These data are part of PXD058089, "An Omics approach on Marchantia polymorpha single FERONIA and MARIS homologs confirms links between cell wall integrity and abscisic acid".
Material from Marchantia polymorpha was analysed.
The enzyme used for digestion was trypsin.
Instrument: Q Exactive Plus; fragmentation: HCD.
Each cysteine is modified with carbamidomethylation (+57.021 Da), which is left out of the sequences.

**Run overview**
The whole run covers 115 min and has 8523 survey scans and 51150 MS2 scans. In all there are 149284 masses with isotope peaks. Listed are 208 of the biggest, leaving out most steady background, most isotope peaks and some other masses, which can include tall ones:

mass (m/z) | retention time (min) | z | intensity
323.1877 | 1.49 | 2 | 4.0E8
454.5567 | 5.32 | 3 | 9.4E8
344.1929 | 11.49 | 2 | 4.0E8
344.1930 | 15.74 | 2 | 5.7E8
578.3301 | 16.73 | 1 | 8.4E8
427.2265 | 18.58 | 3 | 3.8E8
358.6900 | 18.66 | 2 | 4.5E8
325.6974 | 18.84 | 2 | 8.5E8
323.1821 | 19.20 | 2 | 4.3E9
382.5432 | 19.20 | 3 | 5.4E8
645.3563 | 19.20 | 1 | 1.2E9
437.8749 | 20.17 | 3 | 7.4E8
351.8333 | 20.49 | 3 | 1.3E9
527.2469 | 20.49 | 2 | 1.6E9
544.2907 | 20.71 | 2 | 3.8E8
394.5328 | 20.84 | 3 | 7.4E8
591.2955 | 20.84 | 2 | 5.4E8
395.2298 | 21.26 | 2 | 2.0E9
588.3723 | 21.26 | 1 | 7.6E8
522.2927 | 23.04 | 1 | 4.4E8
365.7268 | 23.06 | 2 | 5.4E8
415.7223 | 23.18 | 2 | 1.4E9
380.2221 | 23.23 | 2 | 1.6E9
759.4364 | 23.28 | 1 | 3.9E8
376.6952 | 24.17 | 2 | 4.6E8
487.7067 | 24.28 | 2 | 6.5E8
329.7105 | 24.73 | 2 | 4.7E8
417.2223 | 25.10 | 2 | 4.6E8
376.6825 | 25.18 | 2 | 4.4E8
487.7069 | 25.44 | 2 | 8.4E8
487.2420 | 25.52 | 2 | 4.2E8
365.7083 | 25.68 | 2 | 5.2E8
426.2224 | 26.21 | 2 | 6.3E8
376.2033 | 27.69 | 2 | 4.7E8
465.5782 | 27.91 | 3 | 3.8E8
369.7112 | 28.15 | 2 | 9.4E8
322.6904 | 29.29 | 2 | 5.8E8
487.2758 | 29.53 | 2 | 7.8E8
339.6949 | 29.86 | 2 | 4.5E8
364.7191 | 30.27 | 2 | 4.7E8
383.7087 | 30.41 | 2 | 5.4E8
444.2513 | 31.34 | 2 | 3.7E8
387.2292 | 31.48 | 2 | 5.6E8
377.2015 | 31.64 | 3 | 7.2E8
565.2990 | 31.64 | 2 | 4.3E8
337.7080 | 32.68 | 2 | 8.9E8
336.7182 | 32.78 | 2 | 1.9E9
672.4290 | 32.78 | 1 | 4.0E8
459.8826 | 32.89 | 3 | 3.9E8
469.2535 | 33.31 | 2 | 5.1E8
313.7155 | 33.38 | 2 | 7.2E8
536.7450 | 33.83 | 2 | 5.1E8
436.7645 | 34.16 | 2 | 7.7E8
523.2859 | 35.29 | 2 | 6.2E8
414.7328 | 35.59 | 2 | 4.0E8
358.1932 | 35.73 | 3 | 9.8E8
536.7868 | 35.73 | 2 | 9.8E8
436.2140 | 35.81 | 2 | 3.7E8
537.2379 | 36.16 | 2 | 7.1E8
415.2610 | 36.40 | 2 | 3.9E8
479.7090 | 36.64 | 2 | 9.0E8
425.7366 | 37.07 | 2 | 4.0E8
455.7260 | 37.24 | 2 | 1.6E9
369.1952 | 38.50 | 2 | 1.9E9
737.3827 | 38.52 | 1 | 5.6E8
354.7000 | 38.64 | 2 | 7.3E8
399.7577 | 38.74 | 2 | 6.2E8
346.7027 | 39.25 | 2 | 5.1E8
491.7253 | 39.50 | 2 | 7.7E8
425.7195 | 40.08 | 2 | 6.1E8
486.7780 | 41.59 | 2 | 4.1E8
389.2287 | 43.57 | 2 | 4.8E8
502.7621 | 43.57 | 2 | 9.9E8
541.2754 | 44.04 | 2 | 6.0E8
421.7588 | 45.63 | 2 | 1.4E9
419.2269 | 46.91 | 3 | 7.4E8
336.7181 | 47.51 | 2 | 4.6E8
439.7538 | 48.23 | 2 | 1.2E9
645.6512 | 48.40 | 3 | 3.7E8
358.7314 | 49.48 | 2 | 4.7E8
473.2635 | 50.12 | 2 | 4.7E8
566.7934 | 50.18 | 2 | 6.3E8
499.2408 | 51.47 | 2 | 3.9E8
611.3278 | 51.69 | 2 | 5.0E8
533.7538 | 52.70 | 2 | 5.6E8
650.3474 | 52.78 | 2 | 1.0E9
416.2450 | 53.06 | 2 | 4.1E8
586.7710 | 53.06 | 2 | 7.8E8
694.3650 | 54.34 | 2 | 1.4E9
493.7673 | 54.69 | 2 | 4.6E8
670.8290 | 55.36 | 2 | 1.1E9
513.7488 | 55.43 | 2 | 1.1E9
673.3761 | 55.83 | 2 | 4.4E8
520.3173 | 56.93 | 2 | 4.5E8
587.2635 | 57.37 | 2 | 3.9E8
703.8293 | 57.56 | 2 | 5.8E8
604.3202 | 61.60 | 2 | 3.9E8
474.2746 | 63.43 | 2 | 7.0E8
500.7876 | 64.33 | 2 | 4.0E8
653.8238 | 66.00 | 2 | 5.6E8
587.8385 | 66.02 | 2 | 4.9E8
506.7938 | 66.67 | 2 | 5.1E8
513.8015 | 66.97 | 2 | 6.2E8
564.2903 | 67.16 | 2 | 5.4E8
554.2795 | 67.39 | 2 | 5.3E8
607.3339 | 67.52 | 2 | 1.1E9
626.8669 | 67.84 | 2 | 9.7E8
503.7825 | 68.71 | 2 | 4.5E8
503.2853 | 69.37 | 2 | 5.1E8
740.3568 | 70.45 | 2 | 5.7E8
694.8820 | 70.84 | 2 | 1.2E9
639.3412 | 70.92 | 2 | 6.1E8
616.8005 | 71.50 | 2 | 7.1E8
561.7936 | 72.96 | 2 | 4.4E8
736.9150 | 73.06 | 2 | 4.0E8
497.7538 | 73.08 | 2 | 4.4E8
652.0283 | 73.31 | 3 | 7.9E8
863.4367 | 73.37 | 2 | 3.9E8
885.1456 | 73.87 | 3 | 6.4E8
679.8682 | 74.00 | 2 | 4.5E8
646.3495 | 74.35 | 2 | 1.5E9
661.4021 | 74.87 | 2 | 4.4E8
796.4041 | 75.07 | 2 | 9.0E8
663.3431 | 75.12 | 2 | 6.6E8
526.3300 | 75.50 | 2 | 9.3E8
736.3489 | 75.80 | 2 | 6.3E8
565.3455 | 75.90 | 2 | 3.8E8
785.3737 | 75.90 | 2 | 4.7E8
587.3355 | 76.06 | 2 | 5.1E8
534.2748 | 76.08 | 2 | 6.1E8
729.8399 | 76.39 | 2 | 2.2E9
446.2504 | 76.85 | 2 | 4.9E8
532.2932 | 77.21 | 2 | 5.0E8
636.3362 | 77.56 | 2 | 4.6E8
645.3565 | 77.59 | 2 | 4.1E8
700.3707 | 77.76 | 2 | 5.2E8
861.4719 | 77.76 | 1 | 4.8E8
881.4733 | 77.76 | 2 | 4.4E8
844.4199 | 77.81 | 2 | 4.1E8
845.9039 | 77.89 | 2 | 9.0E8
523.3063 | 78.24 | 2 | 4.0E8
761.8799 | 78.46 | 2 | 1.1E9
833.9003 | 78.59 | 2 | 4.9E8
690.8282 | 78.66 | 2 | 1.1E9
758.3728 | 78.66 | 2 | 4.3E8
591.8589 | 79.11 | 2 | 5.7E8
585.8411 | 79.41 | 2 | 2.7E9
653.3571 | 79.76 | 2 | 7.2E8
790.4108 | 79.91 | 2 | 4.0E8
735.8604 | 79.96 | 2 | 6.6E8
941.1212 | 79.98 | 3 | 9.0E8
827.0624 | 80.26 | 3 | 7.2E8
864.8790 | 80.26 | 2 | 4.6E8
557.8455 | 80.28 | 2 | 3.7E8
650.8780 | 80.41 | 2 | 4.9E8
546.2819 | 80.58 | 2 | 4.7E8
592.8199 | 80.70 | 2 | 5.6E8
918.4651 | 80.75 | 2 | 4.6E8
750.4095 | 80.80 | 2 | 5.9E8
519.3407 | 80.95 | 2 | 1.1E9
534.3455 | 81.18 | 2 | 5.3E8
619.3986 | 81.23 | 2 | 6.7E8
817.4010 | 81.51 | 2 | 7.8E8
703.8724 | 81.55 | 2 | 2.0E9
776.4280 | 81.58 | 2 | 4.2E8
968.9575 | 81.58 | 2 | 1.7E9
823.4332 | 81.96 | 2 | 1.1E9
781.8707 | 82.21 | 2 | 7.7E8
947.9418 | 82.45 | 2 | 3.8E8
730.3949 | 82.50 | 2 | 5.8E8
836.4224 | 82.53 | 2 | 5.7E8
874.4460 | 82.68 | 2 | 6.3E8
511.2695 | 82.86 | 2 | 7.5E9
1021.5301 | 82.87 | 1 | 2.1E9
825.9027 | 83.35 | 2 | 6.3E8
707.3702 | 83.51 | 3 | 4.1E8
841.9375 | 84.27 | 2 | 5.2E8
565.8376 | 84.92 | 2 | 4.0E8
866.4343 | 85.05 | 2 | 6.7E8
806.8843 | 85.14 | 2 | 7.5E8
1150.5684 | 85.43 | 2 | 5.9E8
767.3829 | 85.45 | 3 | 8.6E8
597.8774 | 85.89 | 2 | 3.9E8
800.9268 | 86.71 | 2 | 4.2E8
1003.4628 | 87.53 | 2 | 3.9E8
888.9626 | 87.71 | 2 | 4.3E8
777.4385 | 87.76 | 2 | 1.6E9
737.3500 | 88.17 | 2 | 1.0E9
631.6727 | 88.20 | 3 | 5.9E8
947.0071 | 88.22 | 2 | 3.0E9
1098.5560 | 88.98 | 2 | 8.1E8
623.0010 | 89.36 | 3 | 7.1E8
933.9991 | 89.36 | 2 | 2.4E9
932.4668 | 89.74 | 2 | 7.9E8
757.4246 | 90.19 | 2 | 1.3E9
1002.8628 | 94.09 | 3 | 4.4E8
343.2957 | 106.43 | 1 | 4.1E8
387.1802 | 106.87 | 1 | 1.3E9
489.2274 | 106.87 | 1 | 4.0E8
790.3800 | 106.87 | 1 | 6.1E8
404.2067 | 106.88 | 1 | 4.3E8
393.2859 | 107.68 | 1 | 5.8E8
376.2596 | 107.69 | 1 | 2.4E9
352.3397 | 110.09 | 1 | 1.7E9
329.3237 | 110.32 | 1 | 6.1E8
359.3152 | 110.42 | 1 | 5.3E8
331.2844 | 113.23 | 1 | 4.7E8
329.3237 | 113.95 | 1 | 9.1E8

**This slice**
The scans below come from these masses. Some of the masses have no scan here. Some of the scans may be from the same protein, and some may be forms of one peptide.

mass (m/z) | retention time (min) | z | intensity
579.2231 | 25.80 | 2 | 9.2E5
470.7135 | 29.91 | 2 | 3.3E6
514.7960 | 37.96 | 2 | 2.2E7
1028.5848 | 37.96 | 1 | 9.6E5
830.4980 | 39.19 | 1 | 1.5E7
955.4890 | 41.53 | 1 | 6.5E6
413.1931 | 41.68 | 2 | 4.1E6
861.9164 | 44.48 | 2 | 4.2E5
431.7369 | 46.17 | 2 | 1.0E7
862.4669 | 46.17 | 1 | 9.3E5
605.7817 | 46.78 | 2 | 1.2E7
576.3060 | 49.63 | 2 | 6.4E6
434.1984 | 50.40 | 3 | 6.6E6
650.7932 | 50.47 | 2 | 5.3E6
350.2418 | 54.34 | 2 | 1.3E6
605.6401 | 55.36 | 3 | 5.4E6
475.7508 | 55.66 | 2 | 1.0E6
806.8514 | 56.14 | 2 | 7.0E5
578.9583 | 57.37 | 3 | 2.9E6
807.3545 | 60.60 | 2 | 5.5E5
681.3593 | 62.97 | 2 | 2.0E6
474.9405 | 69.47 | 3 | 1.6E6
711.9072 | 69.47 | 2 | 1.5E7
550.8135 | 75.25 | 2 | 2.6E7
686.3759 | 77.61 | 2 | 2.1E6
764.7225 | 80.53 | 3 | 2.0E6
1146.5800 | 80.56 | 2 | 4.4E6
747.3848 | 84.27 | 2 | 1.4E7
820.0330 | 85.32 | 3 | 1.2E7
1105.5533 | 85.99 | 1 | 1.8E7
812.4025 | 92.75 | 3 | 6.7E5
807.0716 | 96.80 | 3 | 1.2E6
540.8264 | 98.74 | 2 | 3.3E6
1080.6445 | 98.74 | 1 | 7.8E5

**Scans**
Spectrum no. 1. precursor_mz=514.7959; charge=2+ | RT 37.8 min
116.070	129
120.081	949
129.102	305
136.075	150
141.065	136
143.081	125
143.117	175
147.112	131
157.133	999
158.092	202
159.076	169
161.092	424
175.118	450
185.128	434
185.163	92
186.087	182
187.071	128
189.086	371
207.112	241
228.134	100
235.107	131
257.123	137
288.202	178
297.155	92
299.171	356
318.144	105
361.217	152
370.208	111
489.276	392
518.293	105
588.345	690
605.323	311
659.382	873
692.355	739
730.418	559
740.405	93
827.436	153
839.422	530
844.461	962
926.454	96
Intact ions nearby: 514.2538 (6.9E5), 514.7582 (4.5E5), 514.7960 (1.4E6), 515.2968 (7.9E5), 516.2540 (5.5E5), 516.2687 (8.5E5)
Putative peptide: ALNAAVQSVR (prob. 99%)
Peak identities: 175.12 y1; 361.22 y3; 489.28 y4; 588.35 y5; 659.38 y6; 730.42 y7; 844.46 y8; 185.13 b2; 299.17 b3; 370.21 b4; 158.09 y1-NH3; 827.44 y8-NH3; 157.13 a2; 143.08 internal-AA; 186.09 internal-NA; 228.13 internal-LN; 257.12 internal-NAA

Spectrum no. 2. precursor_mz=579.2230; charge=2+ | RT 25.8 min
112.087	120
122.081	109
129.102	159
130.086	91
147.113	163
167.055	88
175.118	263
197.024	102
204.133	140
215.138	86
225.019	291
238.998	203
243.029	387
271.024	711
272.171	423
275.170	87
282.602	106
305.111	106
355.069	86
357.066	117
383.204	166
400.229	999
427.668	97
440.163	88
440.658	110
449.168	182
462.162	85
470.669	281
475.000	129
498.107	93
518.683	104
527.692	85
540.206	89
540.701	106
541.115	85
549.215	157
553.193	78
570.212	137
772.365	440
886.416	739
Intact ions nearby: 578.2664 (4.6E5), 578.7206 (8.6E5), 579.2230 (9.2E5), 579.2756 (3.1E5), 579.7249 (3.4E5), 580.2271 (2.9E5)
Putative peptide: not identified

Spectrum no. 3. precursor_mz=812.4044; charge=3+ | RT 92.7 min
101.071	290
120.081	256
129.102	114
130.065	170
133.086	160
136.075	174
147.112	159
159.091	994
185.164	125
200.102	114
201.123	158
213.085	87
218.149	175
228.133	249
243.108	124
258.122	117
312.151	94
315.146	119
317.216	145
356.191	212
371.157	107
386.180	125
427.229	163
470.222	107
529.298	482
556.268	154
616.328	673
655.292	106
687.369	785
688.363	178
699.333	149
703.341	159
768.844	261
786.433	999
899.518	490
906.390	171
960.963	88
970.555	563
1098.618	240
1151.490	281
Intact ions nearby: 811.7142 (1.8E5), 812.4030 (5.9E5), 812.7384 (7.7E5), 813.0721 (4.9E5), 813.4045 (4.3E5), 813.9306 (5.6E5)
Putative peptide: INQAEFTEM(ox)AWQAIVASPDVAK (prob. 99%)
Peak identities: 147.11 y1; 218.15 y2; 317.22 y3; 529.30 y5; 616.33 y6; 687.37 y7; 786.43 y8; 899.52 y9; 970.56 y10; 1098.62 y11; 228.13 b2; 356.19 b3; 427.23 b4; 556.27 b5; 703.34 b6; 1151.49 b10; 129.10 y1-H2O; 201.12 y2-NH3; 200.10 internal-QA; 213.09 internal-PD; 243.11 internal-NQ; 258.12 internal-AW; 315.15 internal-WQ; 371.16 internal-ASPD; 386.18 internal-AWQ; 101.07 immonium Q; 120.08 immonium F; 159.09 immonium W

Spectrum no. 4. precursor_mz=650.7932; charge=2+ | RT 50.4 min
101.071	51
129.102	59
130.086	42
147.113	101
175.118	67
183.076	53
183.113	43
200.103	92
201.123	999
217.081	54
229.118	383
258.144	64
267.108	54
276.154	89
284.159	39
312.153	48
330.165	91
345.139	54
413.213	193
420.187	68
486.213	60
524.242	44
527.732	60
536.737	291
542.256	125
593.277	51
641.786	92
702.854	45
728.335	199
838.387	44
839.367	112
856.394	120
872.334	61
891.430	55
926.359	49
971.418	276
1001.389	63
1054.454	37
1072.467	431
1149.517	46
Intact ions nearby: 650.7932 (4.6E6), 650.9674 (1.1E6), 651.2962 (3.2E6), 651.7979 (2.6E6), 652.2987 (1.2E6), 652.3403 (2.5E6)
Putative peptide: DLTDQWEHEK (prob. 99%)
Peak identities: 147.11 y1; 276.15 y2; 413.21 y3; 542.26 y4; 728.34 y5; 856.39 y6; 971.42 y7; 486.21 y7^2; 1072.47 y8; 536.74 y8^2; 593.28 y9^2; 229.12 b2; 330.17 b3; 129.10 y1-H2O; 130.09 y1-NH3; 258.14 y2-H2O; 524.24 y4-H2O; 838.39 y6-H2O; 839.37 y6-NH3; 420.19 y6-NH3^2; 1054.45 y8-H2O; 527.73 y8-H2O^2; 312.15 b3-H2O; 201.12 a2; 641.79 p-H2O^2; 217.08 internal-TD; 267.11 internal-EH; 345.14 internal-TDQ; 101.07 immonium Q

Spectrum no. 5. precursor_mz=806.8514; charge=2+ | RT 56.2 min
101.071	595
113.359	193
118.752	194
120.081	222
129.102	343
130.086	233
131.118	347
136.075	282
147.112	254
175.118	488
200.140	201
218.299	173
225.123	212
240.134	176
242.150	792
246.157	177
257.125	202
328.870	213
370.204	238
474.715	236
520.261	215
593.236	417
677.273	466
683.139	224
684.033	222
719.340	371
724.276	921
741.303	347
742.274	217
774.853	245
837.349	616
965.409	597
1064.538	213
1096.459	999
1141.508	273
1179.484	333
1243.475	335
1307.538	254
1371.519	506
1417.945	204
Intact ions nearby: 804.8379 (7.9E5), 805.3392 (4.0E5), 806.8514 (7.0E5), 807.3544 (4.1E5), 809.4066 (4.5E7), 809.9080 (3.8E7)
Putative peptide: LQQM(ox)MQIMCEER (prob. 98%)
Peak identities: 175.12 y1; 593.24 y4; 724.28 y5; 837.35 y6; 965.41 y7; 1096.46 y8; 1243.48 y9; 1371.52 y10; 242.15 b2; 370.20 b3; 1179.48 y9-CH4SO; 677.27 y10-H2O^2; 741.30 y11-H2O^2; 225.12 b2-NH3; 774.85 p-CH4SO^2; 257.13 internal-QQ; 101.07 immonium Q

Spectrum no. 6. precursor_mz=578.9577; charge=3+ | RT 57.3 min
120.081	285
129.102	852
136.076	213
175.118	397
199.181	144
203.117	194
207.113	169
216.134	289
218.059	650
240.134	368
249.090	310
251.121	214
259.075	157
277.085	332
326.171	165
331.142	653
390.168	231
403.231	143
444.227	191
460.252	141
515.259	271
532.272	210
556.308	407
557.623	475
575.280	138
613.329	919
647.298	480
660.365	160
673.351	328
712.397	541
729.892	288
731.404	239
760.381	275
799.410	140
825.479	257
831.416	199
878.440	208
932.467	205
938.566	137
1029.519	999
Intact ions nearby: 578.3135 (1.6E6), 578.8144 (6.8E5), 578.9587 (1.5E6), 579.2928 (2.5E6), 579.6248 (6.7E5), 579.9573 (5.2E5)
Putative peptide: M(ox)EITSKPTALDEIDR (prob. 99%)
Peak identities: 175.12 y1; 403.23 y3; 532.27 y4; 647.30 y5; 760.38 y6; 831.42 y7; 932.47 y8; 1029.52 y9; 515.26 y9^2; 673.35 y12^2; 729.89 y13^2; 277.09 b2; 390.17 b3; 259.08 b2-H2O; 326.17 b3-CH4SO; 249.09 a2; 557.62 p-CH4SO^3
Likely also present: GCLLVGPPGTGK/2 at m/z 578.31, with 218.06 b2; 331.14 b3; 444.23 b4; 556.31 y6; 613.33 y7; 712.40 y8; 825.48 y9; 938.57 y10

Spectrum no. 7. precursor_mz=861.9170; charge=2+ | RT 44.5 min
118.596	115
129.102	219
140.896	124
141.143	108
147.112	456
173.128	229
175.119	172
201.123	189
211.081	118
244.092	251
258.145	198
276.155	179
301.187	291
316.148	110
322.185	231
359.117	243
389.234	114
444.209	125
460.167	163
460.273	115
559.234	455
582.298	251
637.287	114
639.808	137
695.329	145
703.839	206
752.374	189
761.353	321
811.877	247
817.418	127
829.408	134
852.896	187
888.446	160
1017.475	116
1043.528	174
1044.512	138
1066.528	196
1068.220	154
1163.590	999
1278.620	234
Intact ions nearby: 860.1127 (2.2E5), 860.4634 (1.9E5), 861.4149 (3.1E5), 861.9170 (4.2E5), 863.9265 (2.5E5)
Putative peptide: VTDQDPEGKYEALEK as its M+1 isotope (prob. 99%)
Peak identities: 147.11 y1; 276.16 y2; 389.23 y3; 460.27 y4; 752.37 y6; 1066.53 y9; 1163.59 y10; 582.30 y10^2; 1278.62 y11; 639.81 y11^2; 703.84 y12^2; 761.35 y13^2; 811.88 y14^2; 201.12 b2; 316.15 b3; 444.21 b4; 559.23 b5; 129.10 y1-H2O; 258.15 y2-H2O; 695.33 y12-NH3^2; 173.13 a2; 852.90 p-NH3^2; 244.09 internal-DQ; 359.12 internal-DQD; 460.17 internal-TDQD

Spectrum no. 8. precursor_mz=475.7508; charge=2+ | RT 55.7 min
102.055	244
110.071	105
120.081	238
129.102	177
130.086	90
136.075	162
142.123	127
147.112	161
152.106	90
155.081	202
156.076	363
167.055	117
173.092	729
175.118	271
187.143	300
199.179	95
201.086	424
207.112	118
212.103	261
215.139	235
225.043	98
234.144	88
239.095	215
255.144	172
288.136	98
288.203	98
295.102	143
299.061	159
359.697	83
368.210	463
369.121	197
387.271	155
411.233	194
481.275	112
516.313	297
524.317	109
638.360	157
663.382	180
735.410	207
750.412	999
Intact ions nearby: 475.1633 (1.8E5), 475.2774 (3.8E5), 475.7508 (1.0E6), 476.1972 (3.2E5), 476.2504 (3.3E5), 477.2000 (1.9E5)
Putative peptide: AESFEVLR (prob. 98%)
Peak identities: 175.12 y1; 288.20 y2; 387.27 y3; 516.31 y4; 663.38 y5; 750.41 y6; 201.09 b2; 173.09 a2; 102.06 immonium E; 120.08 immonium F

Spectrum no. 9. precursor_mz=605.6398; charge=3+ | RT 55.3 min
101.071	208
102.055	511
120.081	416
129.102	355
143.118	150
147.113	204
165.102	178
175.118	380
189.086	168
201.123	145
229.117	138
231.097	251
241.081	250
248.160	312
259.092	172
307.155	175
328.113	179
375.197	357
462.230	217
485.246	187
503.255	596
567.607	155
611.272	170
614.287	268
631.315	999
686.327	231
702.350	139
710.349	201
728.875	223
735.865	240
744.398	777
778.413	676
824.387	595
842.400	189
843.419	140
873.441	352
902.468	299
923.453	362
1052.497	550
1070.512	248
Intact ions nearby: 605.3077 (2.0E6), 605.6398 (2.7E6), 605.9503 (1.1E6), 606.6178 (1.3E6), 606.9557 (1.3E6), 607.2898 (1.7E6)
Putative peptide: EEVDRVNVEIQQAER as its M+1 isotope (prob. 99%)
Peak identities: 175.12 y1; 375.20 y3; 503.26 y4; 631.32 y5; 744.40 y6; 873.44 y7; 728.88 y12^2; 778.41 y13^2; 259.09 b2; 842.40 b7; 1070.51 b9; 485.25 y4-H2O; 614.29 y5-NH3; 307.16 y5-H2O^2; 241.08 b2-H2O; 611.27 b5-H2O; 710.35 b6-H2O; 824.39 b7-H2O; 923.45 b8-H2O; 462.23 b8-H2O^2; 1052.50 b9-H2O; 102.06 a1; 231.10 a2; 201.12 internal-EV-CO; 229.12 internal-EV; 101.07 immonium Q

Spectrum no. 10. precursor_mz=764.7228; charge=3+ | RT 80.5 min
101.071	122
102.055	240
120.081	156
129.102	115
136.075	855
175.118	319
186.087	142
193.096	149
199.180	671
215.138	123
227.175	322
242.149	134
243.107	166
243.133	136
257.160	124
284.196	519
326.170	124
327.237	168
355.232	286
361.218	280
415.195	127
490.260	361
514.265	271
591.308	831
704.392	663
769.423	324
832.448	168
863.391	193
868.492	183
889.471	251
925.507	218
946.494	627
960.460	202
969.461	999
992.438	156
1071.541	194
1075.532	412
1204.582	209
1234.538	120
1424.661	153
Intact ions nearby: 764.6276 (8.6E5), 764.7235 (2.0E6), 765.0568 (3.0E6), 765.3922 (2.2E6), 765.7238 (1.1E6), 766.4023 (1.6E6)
Putative peptide: LIGAPPGYVGYEEGGQLTESVR (prob. 99%)
Peak identities: 175.12 y1; 361.22 y3; 490.26 y4; 591.31 y5; 704.39 y6; 832.45 y7; 889.47 y8; 946.49 y9; 1075.53 y10; 1204.58 y11; 1424.66 y13; 969.46 y18^2; 227.18 b2; 284.20 b3; 355.23 b4; 769.42 b8; 868.49 b9; 925.51 b10; 257.16 y2-NH3; 960.46 y18-H2O^2; 199.18 a2; 327.24 a4; 186.09 internal-GQ; 215.14 internal-LT; 242.15 internal-QL; 243.11 internal-GGQ; 415.20 internal-PPGY; 514.27 internal-PPGYV; 101.07 immonium Q; 102.06 immonium E; 136.08 immonium Y

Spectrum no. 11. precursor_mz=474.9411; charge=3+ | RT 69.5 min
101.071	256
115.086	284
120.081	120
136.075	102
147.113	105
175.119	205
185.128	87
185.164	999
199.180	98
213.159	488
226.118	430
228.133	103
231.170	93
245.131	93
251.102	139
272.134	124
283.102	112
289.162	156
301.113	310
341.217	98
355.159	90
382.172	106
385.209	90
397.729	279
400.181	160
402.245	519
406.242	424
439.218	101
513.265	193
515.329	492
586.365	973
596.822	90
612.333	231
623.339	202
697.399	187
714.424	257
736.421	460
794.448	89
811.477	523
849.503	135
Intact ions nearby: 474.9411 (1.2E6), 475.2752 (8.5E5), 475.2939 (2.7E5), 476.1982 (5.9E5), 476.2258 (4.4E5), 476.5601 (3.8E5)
Putative peptide: IVQGDVPQALINR (prob. 99%)
Peak identities: 175.12 y1; 289.16 y2; 402.25 y3; 515.33 y4; 586.37 y5; 714.42 y6; 811.48 y7; 406.24 y7^2; 213.16 b2; 341.22 b3; 513.27 b5; 612.33 b6; 272.13 y2-NH3; 697.40 y6-NH3; 794.45 y7-NH3; 397.73 y7-NH3^2; 596.82 y11-H2O^2; 185.16 a2; 185.13 internal-AL; 226.12 internal-PQ; 228.13 internal-VQ; 301.11 internal-QGD; 400.18 internal-VQGD; 101.07 immonium Q
Likely also present: VLIALYEK/2 at m/z 474.79, with 147.11 y1; 439.22 y3; 623.34 y5; 736.42 y6; 849.50 y7

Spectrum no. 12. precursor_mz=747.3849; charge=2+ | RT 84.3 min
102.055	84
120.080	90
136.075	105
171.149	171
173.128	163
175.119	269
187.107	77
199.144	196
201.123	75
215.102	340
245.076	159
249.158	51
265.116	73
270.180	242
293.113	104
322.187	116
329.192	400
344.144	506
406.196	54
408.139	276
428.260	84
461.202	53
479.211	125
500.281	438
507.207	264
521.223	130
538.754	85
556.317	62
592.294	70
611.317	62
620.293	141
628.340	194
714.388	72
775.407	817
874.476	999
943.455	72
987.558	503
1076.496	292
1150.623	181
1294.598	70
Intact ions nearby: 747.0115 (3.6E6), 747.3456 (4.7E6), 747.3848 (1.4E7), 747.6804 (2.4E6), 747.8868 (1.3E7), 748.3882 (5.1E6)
Putative peptide: VDEYIVFQPLDR (prob. 99%)
Peak identities: 175.12 y1; 500.28 y4; 628.34 y5; 775.41 y6; 874.48 y7; 987.56 y8; 1150.62 y9; 215.10 b2; 344.14 b3; 507.21 b4; 620.29 b5; 611.32 y5-NH3; 187.11 a2; 479.21 a4; 592.29 a5; 245.08 internal-DE; 265.12 internal-EY-CO; 293.11 internal-EY; 406.20 internal-EYI; 408.14 internal-DEY; 521.22 internal-DEYI; 102.06 immonium E; 120.08 immonium F; 136.08 immonium Y
Likely also present: SLSELEMFTEEGGDGTQVPGR/3 at m/z 747.01, with 201.12 b2; 329.19 y3; 428.26 y4; 556.32 y5; 714.39 y7; 943.46 y10

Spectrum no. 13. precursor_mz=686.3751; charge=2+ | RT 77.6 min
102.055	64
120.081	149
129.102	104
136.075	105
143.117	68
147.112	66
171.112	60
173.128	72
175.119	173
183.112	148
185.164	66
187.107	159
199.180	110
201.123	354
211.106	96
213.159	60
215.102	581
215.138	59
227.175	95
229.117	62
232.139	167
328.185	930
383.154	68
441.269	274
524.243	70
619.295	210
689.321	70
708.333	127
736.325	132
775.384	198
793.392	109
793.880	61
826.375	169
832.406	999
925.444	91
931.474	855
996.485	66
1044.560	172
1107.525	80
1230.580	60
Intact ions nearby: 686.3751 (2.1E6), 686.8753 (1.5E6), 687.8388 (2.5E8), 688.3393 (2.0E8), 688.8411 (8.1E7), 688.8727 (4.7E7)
Putative peptide: DVLIVGGVGCNIR (prob. 99%)
Peak identities: 175.12 y1; 619.30 y5; 775.38 y7; 832.41 y8; 931.47 y9; 1044.56 y10; 215.10 b2; 328.19 b3; 441.27 b4; 187.11 a2; 185.16 internal-VL-CO; 199.18 internal-LI-CO; 213.16 internal-VL; 227.18 internal-LI

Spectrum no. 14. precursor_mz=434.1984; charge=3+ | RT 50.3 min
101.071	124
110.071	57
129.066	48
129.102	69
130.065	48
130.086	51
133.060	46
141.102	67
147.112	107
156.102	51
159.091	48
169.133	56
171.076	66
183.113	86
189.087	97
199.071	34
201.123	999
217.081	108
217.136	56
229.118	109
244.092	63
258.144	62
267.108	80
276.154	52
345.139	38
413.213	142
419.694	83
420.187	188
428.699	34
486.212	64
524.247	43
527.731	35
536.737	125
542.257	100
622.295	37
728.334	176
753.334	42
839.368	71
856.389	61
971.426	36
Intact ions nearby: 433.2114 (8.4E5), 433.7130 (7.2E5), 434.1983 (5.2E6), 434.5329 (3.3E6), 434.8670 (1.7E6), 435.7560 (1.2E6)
The same neutral mass as scan 4, at another charge and at about the same time. The peaks in common include that scan's y2, y3, y4, y5, y6, y7, y7^2 and y8^2.
Putative peptide: DLTDQWEHEK (prob. 99%)
Peak identities: 147.11 y1; 276.15 y2; 413.21 y3; 542.26 y4; 728.33 y5; 856.39 y6; 428.70 y6^2; 971.43 y7; 486.21 y7^2; 536.74 y8^2; 229.12 b2; 129.10 y1-H2O; 130.09 y1-NH3; 258.14 y2-H2O; 524.25 y4-H2O; 839.37 y6-NH3; 419.69 y6-H2O^2; 420.19 y6-NH3^2; 527.73 y8-H2O^2; 201.12 a2; 189.09 internal-TD-CO; 199.07 internal-TD-H2O; 217.08 internal-TD; 244.09 internal-DQ; 267.11 internal-EH; 345.14 internal-TDQ; 101.07 immonium Q; 110.07 immonium H; 159.09 immonium W

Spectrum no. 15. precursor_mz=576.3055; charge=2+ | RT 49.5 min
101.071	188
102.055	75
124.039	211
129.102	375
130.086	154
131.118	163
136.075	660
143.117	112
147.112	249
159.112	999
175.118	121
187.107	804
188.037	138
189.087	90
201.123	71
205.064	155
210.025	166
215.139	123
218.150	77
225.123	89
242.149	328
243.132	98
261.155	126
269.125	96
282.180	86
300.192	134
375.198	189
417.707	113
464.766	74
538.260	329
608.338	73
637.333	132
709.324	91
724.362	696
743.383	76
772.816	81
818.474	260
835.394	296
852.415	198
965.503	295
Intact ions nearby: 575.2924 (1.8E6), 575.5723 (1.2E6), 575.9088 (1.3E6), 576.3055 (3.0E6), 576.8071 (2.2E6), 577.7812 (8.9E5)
Putative peptide: SVLQSVYNNK (prob. 99%)
Peak identities: 147.11 y1; 261.16 y2; 375.20 y3; 538.26 y4; 637.33 y5; 724.36 y6; 852.42 y7; 965.50 y8; 187.11 b2; 300.19 b3; 129.10 y1-H2O; 130.09 y1-NH3; 835.39 y7-NH3; 417.71 y7-H2O^2; 282.18 b3-H2O; 159.11 a2; 242.15 internal-LQ; 101.07 immonium Q; 136.08 immonium Y

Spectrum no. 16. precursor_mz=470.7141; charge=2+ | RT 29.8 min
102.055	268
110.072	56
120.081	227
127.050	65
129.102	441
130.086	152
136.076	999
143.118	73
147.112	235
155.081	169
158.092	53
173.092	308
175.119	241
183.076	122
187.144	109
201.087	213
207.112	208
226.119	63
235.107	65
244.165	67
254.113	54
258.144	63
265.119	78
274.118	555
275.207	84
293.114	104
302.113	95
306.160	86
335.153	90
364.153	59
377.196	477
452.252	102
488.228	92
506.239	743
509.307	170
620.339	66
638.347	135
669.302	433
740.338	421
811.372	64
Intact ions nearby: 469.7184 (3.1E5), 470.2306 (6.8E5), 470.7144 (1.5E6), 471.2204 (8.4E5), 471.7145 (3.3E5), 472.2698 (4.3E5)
Putative peptide: EAAYEAMR (prob. 99%)
Peak identities: 175.12 y1; 306.16 y2; 377.20 y3; 506.24 y4; 669.30 y5; 335.15 y5^2; 740.34 y6; 811.37 y7; 201.09 b2; 158.09 y1-NH3; 488.23 y4-H2O; 183.08 b2-H2O; 254.11 b3-H2O; 102.06 a1; 173.09 a2; 207.11 internal-AY-CO; 235.11 internal-AY; 265.12 internal-YE-CO; 293.11 internal-YE; 136.08 immonium Y

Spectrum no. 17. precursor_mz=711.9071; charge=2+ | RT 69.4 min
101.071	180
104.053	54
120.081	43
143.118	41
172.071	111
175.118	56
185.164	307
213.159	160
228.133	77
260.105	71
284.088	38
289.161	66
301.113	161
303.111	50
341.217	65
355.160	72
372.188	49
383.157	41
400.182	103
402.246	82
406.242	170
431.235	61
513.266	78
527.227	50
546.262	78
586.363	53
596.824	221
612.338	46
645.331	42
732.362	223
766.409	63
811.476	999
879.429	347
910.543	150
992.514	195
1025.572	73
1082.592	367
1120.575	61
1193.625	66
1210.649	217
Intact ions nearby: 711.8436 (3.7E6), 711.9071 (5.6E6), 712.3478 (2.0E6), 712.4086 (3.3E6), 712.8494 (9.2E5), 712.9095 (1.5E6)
Same neutral mass as scan 11, in a different charge state and at about the same time. Shared peaks include scan 11's b5, b6, y1, y2, y3, y5, y7 and y7^2.
Putative peptide: IVQGDVPQALINR (prob. 99%)
Peak identities: 175.12 y1; 289.16 y2; 402.25 y3; 586.36 y5; 811.48 y7; 406.24 y7^2; 910.54 y8; 1025.57 y9; 1082.59 y10; 1210.65 y11; 213.16 b2; 341.22 b3; 513.27 b5; 612.34 b6; 1193.63 y11-NH3; 596.82 y11-H2O^2; 185.16 a2; 228.13 internal-VQ; 301.11 internal-QGD; 400.18 internal-VQGD; 101.07 immonium Q
Likely also present: GNMQLFSVDQQR/2 at m/z 711.84, with 172.07 b2; 303.11 b3; 431.24 y3; 546.26 y4; 645.33 y5; 732.36 y6; 879.43 y7; 992.51 y8; 1120.58 y9

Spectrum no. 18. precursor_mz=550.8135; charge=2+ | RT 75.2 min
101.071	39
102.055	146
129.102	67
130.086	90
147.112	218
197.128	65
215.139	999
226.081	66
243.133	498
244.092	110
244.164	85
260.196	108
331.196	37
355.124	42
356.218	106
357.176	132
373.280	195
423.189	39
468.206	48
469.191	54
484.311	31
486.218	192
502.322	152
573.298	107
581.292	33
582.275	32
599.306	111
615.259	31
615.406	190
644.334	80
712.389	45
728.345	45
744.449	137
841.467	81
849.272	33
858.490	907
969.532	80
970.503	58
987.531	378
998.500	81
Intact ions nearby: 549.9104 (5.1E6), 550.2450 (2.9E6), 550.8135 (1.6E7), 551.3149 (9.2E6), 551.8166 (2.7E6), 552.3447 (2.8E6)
Putative peptide: LENELELLK (prob. 99%)
Peak identities: 147.11 y1; 260.20 y2; 373.28 y3; 502.32 y4; 615.41 y5; 744.45 y6; 858.49 y7; 987.53 y8; 243.13 b2; 357.18 b3; 486.22 b4; 599.31 b5; 728.35 b6; 129.10 y1-H2O; 130.09 y1-NH3; 484.31 y4-H2O; 841.47 y7-NH3; 970.50 y8-NH3; 468.21 b4-H2O; 469.19 b4-NH3; 581.29 b5-H2O; 582.28 b5-NH3; 215.14 a2; 226.08 internal-EN-H2O; 244.09 internal-EN; 356.22 internal-LEL; 102.06 immonium E

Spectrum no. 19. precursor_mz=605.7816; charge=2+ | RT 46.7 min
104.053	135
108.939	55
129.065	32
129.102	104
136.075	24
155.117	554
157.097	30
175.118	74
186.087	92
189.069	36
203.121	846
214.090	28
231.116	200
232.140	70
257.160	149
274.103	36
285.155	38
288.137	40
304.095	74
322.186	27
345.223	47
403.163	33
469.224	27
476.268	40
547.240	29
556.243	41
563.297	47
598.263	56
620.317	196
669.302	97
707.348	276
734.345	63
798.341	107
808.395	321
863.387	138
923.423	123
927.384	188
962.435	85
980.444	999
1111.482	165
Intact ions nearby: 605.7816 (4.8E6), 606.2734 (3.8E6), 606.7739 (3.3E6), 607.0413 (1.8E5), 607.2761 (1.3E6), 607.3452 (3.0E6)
Putative peptide: VMGDTSGSMLGR (prob. 99%)
Peak identities: 175.12 y1; 232.14 y2; 345.22 y3; 476.27 y4; 563.30 y5; 620.32 y6; 707.35 y7; 808.40 y8; 923.42 y9; 980.44 y10; 1111.48 y11; 556.24 y11^2; 231.12 b2; 288.14 b3; 403.16 b4; 962.44 y10-H2O; 547.24 y11-H2O^2; 203.12 a2; 189.07 internal-MG; 274.10 internal-GDT; 304.10 internal-MGD; 104.05 immonium M

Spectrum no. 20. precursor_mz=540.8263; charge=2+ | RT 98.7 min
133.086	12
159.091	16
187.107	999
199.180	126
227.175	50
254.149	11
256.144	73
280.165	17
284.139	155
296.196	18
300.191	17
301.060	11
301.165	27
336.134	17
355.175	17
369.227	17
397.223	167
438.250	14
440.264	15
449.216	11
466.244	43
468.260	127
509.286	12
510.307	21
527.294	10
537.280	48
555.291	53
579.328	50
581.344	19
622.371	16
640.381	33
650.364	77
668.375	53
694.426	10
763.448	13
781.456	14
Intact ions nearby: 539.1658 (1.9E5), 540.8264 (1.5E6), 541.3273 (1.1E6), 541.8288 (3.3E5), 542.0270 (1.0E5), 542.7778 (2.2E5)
Putative peptide: LLPWLASLPA (prob. 99%)
Peak identities: 187.11 y2; 300.19 y3; 227.18 b2; 510.31 b4; 694.43 b6; 781.46 b7; 763.45 b7-H2O; 199.18 a2; 256.14 internal-PW-CO; 284.14 internal-PW; 397.22 internal-LPW; 468.26 internal-PWLA; 555.29 internal-PWLAS; 668.38 internal-PWLASL; 159.09 immonium W

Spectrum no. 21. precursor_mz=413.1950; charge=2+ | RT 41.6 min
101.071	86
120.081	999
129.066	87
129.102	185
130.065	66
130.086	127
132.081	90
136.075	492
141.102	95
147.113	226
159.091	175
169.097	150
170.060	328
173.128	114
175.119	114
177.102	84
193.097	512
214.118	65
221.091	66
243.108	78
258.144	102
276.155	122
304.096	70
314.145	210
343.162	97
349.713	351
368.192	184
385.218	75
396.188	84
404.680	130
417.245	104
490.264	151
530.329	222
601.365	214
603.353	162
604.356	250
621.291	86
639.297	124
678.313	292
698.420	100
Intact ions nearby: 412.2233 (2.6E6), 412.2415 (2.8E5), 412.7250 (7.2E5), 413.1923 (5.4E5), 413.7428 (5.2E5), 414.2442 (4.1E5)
Putative peptide: FGMDVEK (prob. 98%)
Peak identities: 147.11 y1; 276.16 y2; 621.29 y5; 678.31 y6; 129.10 y1-H2O; 130.09 y1-NH3; 258.14 y2-H2O; 177.10 a2; 404.68 p-NH3^2; 304.10 internal-GMD; 120.08 immonium F
Likely also present: GAPAILER/2 at m/z 413.74, with 129.07 b2; 175.12 y1; 417.25 y3; 530.33 y4; 601.37 y5; 698.42 y6

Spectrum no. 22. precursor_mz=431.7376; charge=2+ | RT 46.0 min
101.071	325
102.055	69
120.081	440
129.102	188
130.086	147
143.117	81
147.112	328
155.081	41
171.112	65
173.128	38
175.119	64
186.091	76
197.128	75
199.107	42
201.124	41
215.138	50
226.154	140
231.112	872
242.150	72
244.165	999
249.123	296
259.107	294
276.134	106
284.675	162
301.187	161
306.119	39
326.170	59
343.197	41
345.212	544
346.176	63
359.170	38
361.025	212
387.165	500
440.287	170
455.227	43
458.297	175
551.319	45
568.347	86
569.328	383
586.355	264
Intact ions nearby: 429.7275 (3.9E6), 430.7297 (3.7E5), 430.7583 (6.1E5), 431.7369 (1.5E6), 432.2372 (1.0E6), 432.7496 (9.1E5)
Putative peptide: EFQLTPK (prob. 99%)
Peak identities: 147.11 y1; 244.17 y2; 345.21 y3; 458.30 y4; 586.36 y5; 129.10 y1-H2O; 130.09 y1-NH3; 226.15 y2-H2O; 440.29 y4-H2O; 568.35 y5-H2O; 569.33 y5-NH3; 284.68 y5-H2O^2; 259.11 b2-H2O; 387.17 b3-H2O; 102.06 a1; 249.12 a2; 171.11 internal-TP-CO; 197.13 internal-LT-H2O; 199.11 internal-TP; 215.14 internal-LT; 242.15 internal-QL; 276.13 internal-FQ; 343.20 internal-QLT; 101.07 immonium Q; 120.08 immonium F

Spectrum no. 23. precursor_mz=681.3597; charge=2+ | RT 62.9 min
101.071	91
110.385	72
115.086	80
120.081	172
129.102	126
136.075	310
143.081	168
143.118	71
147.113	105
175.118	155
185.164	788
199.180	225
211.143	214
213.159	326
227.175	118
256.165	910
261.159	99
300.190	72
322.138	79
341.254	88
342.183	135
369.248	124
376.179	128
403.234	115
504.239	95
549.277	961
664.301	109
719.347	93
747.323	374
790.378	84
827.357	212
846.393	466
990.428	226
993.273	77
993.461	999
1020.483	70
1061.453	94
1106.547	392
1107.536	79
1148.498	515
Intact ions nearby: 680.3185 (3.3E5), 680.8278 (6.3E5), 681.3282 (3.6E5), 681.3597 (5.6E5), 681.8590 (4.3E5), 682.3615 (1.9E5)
Putative peptide: AAIIFVNEQNDK (prob. 99%)
Peak identities: 147.11 y1; 376.18 y3; 504.24 y4; 747.32 y6; 846.39 y7; 993.46 y8; 1106.55 y9; 143.08 b2; 256.17 b3; 369.25 b4; 129.10 y1-H2O; 115.09 a2; 341.25 a4; 199.18 internal-II-CO; 227.18 internal-II; 261.16 internal-IF; 101.07 immonium Q; 120.08 immonium F
Likely also present: VISAYYDPYNR/2 at m/z 680.83, with 175.12 y1; 213.16 b2; 300.19 b3; 549.28 y4; 664.30 y5; 990.43 y7; 1148.50 y9

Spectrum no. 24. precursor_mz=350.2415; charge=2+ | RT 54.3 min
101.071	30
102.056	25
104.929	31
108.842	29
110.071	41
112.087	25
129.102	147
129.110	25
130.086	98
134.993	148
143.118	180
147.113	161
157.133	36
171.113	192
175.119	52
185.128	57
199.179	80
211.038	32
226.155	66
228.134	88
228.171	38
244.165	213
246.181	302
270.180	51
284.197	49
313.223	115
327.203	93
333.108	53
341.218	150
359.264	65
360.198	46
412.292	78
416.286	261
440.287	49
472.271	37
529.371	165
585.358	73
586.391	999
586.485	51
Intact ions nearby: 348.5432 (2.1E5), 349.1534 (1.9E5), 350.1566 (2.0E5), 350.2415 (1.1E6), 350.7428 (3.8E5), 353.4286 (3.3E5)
Putative peptide: IGIGIVK (prob. 95%)
Peak identities: 147.11 y1; 246.18 y2; 359.26 y3; 416.29 y4; 529.37 y5; 586.39 y6; 171.11 b2; 284.20 b3; 341.22 b4; 129.10 y1-H2O; 130.09 y1-NH3; 228.17 y2-H2O; 143.12 a2; 313.22 a4; 228.13 internal-GIG; 270.18 internal-GIV

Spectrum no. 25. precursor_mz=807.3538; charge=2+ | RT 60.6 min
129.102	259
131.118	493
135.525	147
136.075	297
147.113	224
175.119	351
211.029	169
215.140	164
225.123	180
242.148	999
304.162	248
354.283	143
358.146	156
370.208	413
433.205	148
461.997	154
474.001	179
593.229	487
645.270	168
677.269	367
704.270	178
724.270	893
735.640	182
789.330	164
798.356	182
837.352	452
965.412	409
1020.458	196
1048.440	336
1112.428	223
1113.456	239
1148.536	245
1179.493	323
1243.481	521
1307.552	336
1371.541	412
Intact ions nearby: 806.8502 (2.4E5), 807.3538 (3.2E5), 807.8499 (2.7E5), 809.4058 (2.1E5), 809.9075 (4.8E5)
Putative peptide: LQQMM(ox)QIMCEER as its M+1 isotope (prob. 98%)
Peak identities: 175.12 y1; 304.16 y2; 433.21 y3; 593.23 y4; 724.27 y5; 837.35 y6; 965.41 y7; 1243.48 y9; 1371.54 y10; 242.15 b2; 370.21 b3; 1020.46 b8; 1048.44 y8-CH4SO; 1179.49 y9-CH4SO; 1307.55 y10-CH4SO; 677.27 y10-H2O^2; 225.12 b2-NH3

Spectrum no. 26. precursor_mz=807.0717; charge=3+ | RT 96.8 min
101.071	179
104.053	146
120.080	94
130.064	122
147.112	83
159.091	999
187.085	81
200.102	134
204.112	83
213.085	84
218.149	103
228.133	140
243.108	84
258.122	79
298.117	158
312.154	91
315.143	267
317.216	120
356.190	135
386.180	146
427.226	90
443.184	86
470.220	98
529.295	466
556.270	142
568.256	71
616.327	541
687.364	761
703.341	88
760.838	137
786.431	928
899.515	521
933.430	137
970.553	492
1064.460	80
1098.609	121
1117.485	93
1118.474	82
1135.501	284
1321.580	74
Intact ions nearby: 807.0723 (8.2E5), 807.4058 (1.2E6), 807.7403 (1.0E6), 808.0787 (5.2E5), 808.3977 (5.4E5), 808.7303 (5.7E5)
Compared with scan 3, the neutral mass is about 16.00 Da lighter. Shared peaks include that scan's y3, y5, y6, y7, y8, y9, y10 and y11. Shifted by that mass: that scan's b10 to 1135.50.
Putative peptide: INQAEFTEMAWQAIVASPDVAK (prob. 99%)
Peak identities: 147.11 y1; 218.15 y2; 317.22 y3; 529.30 y5; 616.33 y6; 687.36 y7; 786.43 y8; 899.52 y9; 970.55 y10; 1098.61 y11; 228.13 b2; 356.19 b3; 427.23 b4; 556.27 b5; 703.34 b6; 933.43 b8; 1064.46 b9; 1135.50 b10; 1321.58 b11; 1117.49 b10-H2O; 1118.47 b10-NH3; 200.10 internal-QA; 213.09 internal-PD; 243.11 internal-NQ; 258.12 internal-AW; 312.15 internal-PDV; 315.14 internal-WQ; 386.18 internal-AWQ; 443.18 internal-NQAE; 101.07 immonium Q; 104.05 immonium M; 120.08 immonium F; 159.09 immonium W

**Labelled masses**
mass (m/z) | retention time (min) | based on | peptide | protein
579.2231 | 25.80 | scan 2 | no label | -
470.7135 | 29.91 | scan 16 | EAAYEAMR | Clp R domain-containing protein (A0A176WPN8)
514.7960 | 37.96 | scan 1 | ALNAAVQSVR | Clp R domain-containing protein (A0A176WPN8)
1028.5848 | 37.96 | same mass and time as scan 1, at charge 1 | ALNAAVQSVR | Clp R domain-containing protein (A0A176WPN8)
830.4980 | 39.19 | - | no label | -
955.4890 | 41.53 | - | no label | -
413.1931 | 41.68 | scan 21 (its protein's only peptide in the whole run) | FGMDVEK | Sas10 C-terminal domain-containing protein (A0AAF6BB54) (rests on one peptide)
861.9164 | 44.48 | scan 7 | VTDQDPEGKYEALEK as its M+1 isotope | Clp R domain-containing protein (A0A176WPN8)
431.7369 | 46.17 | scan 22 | EFQLTPK | Clp R domain-containing protein (A0A176WPN8)
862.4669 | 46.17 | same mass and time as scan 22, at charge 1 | EFQLTPK | Clp R domain-containing protein (A0A176WPN8)
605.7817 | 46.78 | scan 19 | VMGDTSGSMLGR | Clp R domain-containing protein (A0A176WPN8)
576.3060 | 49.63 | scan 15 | SVLQSVYNNK | AB hydrolase-1 domain-containing protein (A0AAF6BYC5)
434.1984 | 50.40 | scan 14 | DLTDQWEHEK | Clp R domain-containing protein (A0A176WPN8)
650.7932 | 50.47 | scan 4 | DLTDQWEHEK | Clp R domain-containing protein (A0A176WPN8)
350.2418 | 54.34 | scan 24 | IGIGIVK | GCP2
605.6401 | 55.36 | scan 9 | EEVDRVNVEIQQAER as its M+1 isotope | Clp R domain-containing protein (A0A176WPN8)
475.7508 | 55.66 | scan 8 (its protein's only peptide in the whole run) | AESFEVLR | Actin-related protein 2/3 complex subunit 4 (A0A176WCJ6) (rests on one peptide)
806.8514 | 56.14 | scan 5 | LQQM(ox)MQIMCEER | GCP2
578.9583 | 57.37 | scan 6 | M(ox)EITSKPTALDEIDR | Clp R domain-containing protein (A0A176WPN8)
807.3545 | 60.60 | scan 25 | LQQMM(ox)QIMCEER as its M+1 isotope | GCP2
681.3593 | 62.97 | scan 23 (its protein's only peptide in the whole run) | AAIIFVNEQNDK | RNA helicase (A0A176VI07) (rests on one peptide)
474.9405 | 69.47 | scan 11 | IVQGDVPQALINR | Clp R domain-containing protein (A0A176WPN8)
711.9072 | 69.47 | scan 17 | IVQGDVPQALINR | Clp R domain-containing protein (A0A176WPN8)
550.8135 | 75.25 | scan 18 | LENELELLK | Clp R domain-containing protein (A0A176WPN8)
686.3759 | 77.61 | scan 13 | DVLIVGGVGCNIR | GCP2
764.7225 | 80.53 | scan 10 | LIGAPPGYVGYEEGGQLTESVR | Clp R domain-containing protein (A0A176WPN8)
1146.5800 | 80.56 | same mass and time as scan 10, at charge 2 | LIGAPPGYVGYEEGGQLTESVR | Clp R domain-containing protein (A0A176WPN8)
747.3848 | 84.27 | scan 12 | VDEYIVFQPLDR | Clp R domain-containing protein (A0A176WPN8)
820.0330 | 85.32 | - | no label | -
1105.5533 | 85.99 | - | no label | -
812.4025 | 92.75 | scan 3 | INQAEFTEM(ox)AWQAIVASPDVAK | Clp R domain-containing protein (A0A176WPN8)
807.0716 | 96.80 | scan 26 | INQAEFTEMAWQAIVASPDVAK | Clp R domain-containing protein (A0A176WPN8)
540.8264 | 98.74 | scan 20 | LLPWLASLPA | AB hydrolase-1 domain-containing protein (A0AAF6BYC5)
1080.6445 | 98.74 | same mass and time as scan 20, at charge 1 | LLPWLASLPA | AB hydrolase-1 domain-containing protein (A0AAF6BYC5)

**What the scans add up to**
- Scans 1, 3, 4, 6, 7, 9, 10, 11, 12, 14, 16, 17, 18, 19, 22 and 26: 13 peptides of Clp R domain-containing protein (AXG93_2528s1600, A0A176WPN8). These scans cover residues 107-128, 180-191, 234-250, 255-269, 329-341, 509-523, 550-558, 563-572, 583-597, 756-777, 847-854 and 873-884 of its 1006 residues.
- Scans 5, 13, 24 and 25: 3 peptides of Glycoprotease 2 (GCP2, A0A176WL81). These scans cover residues 13-19 and 256-280 of its 370 residues.
- Scans 15 and 20: 2 peptides of AB hydrolase-1 domain-containing protein (Mp_7g11220, A0AAF6BYC5). These scans cover residues 329-338 and 440-449 of its 449 residues.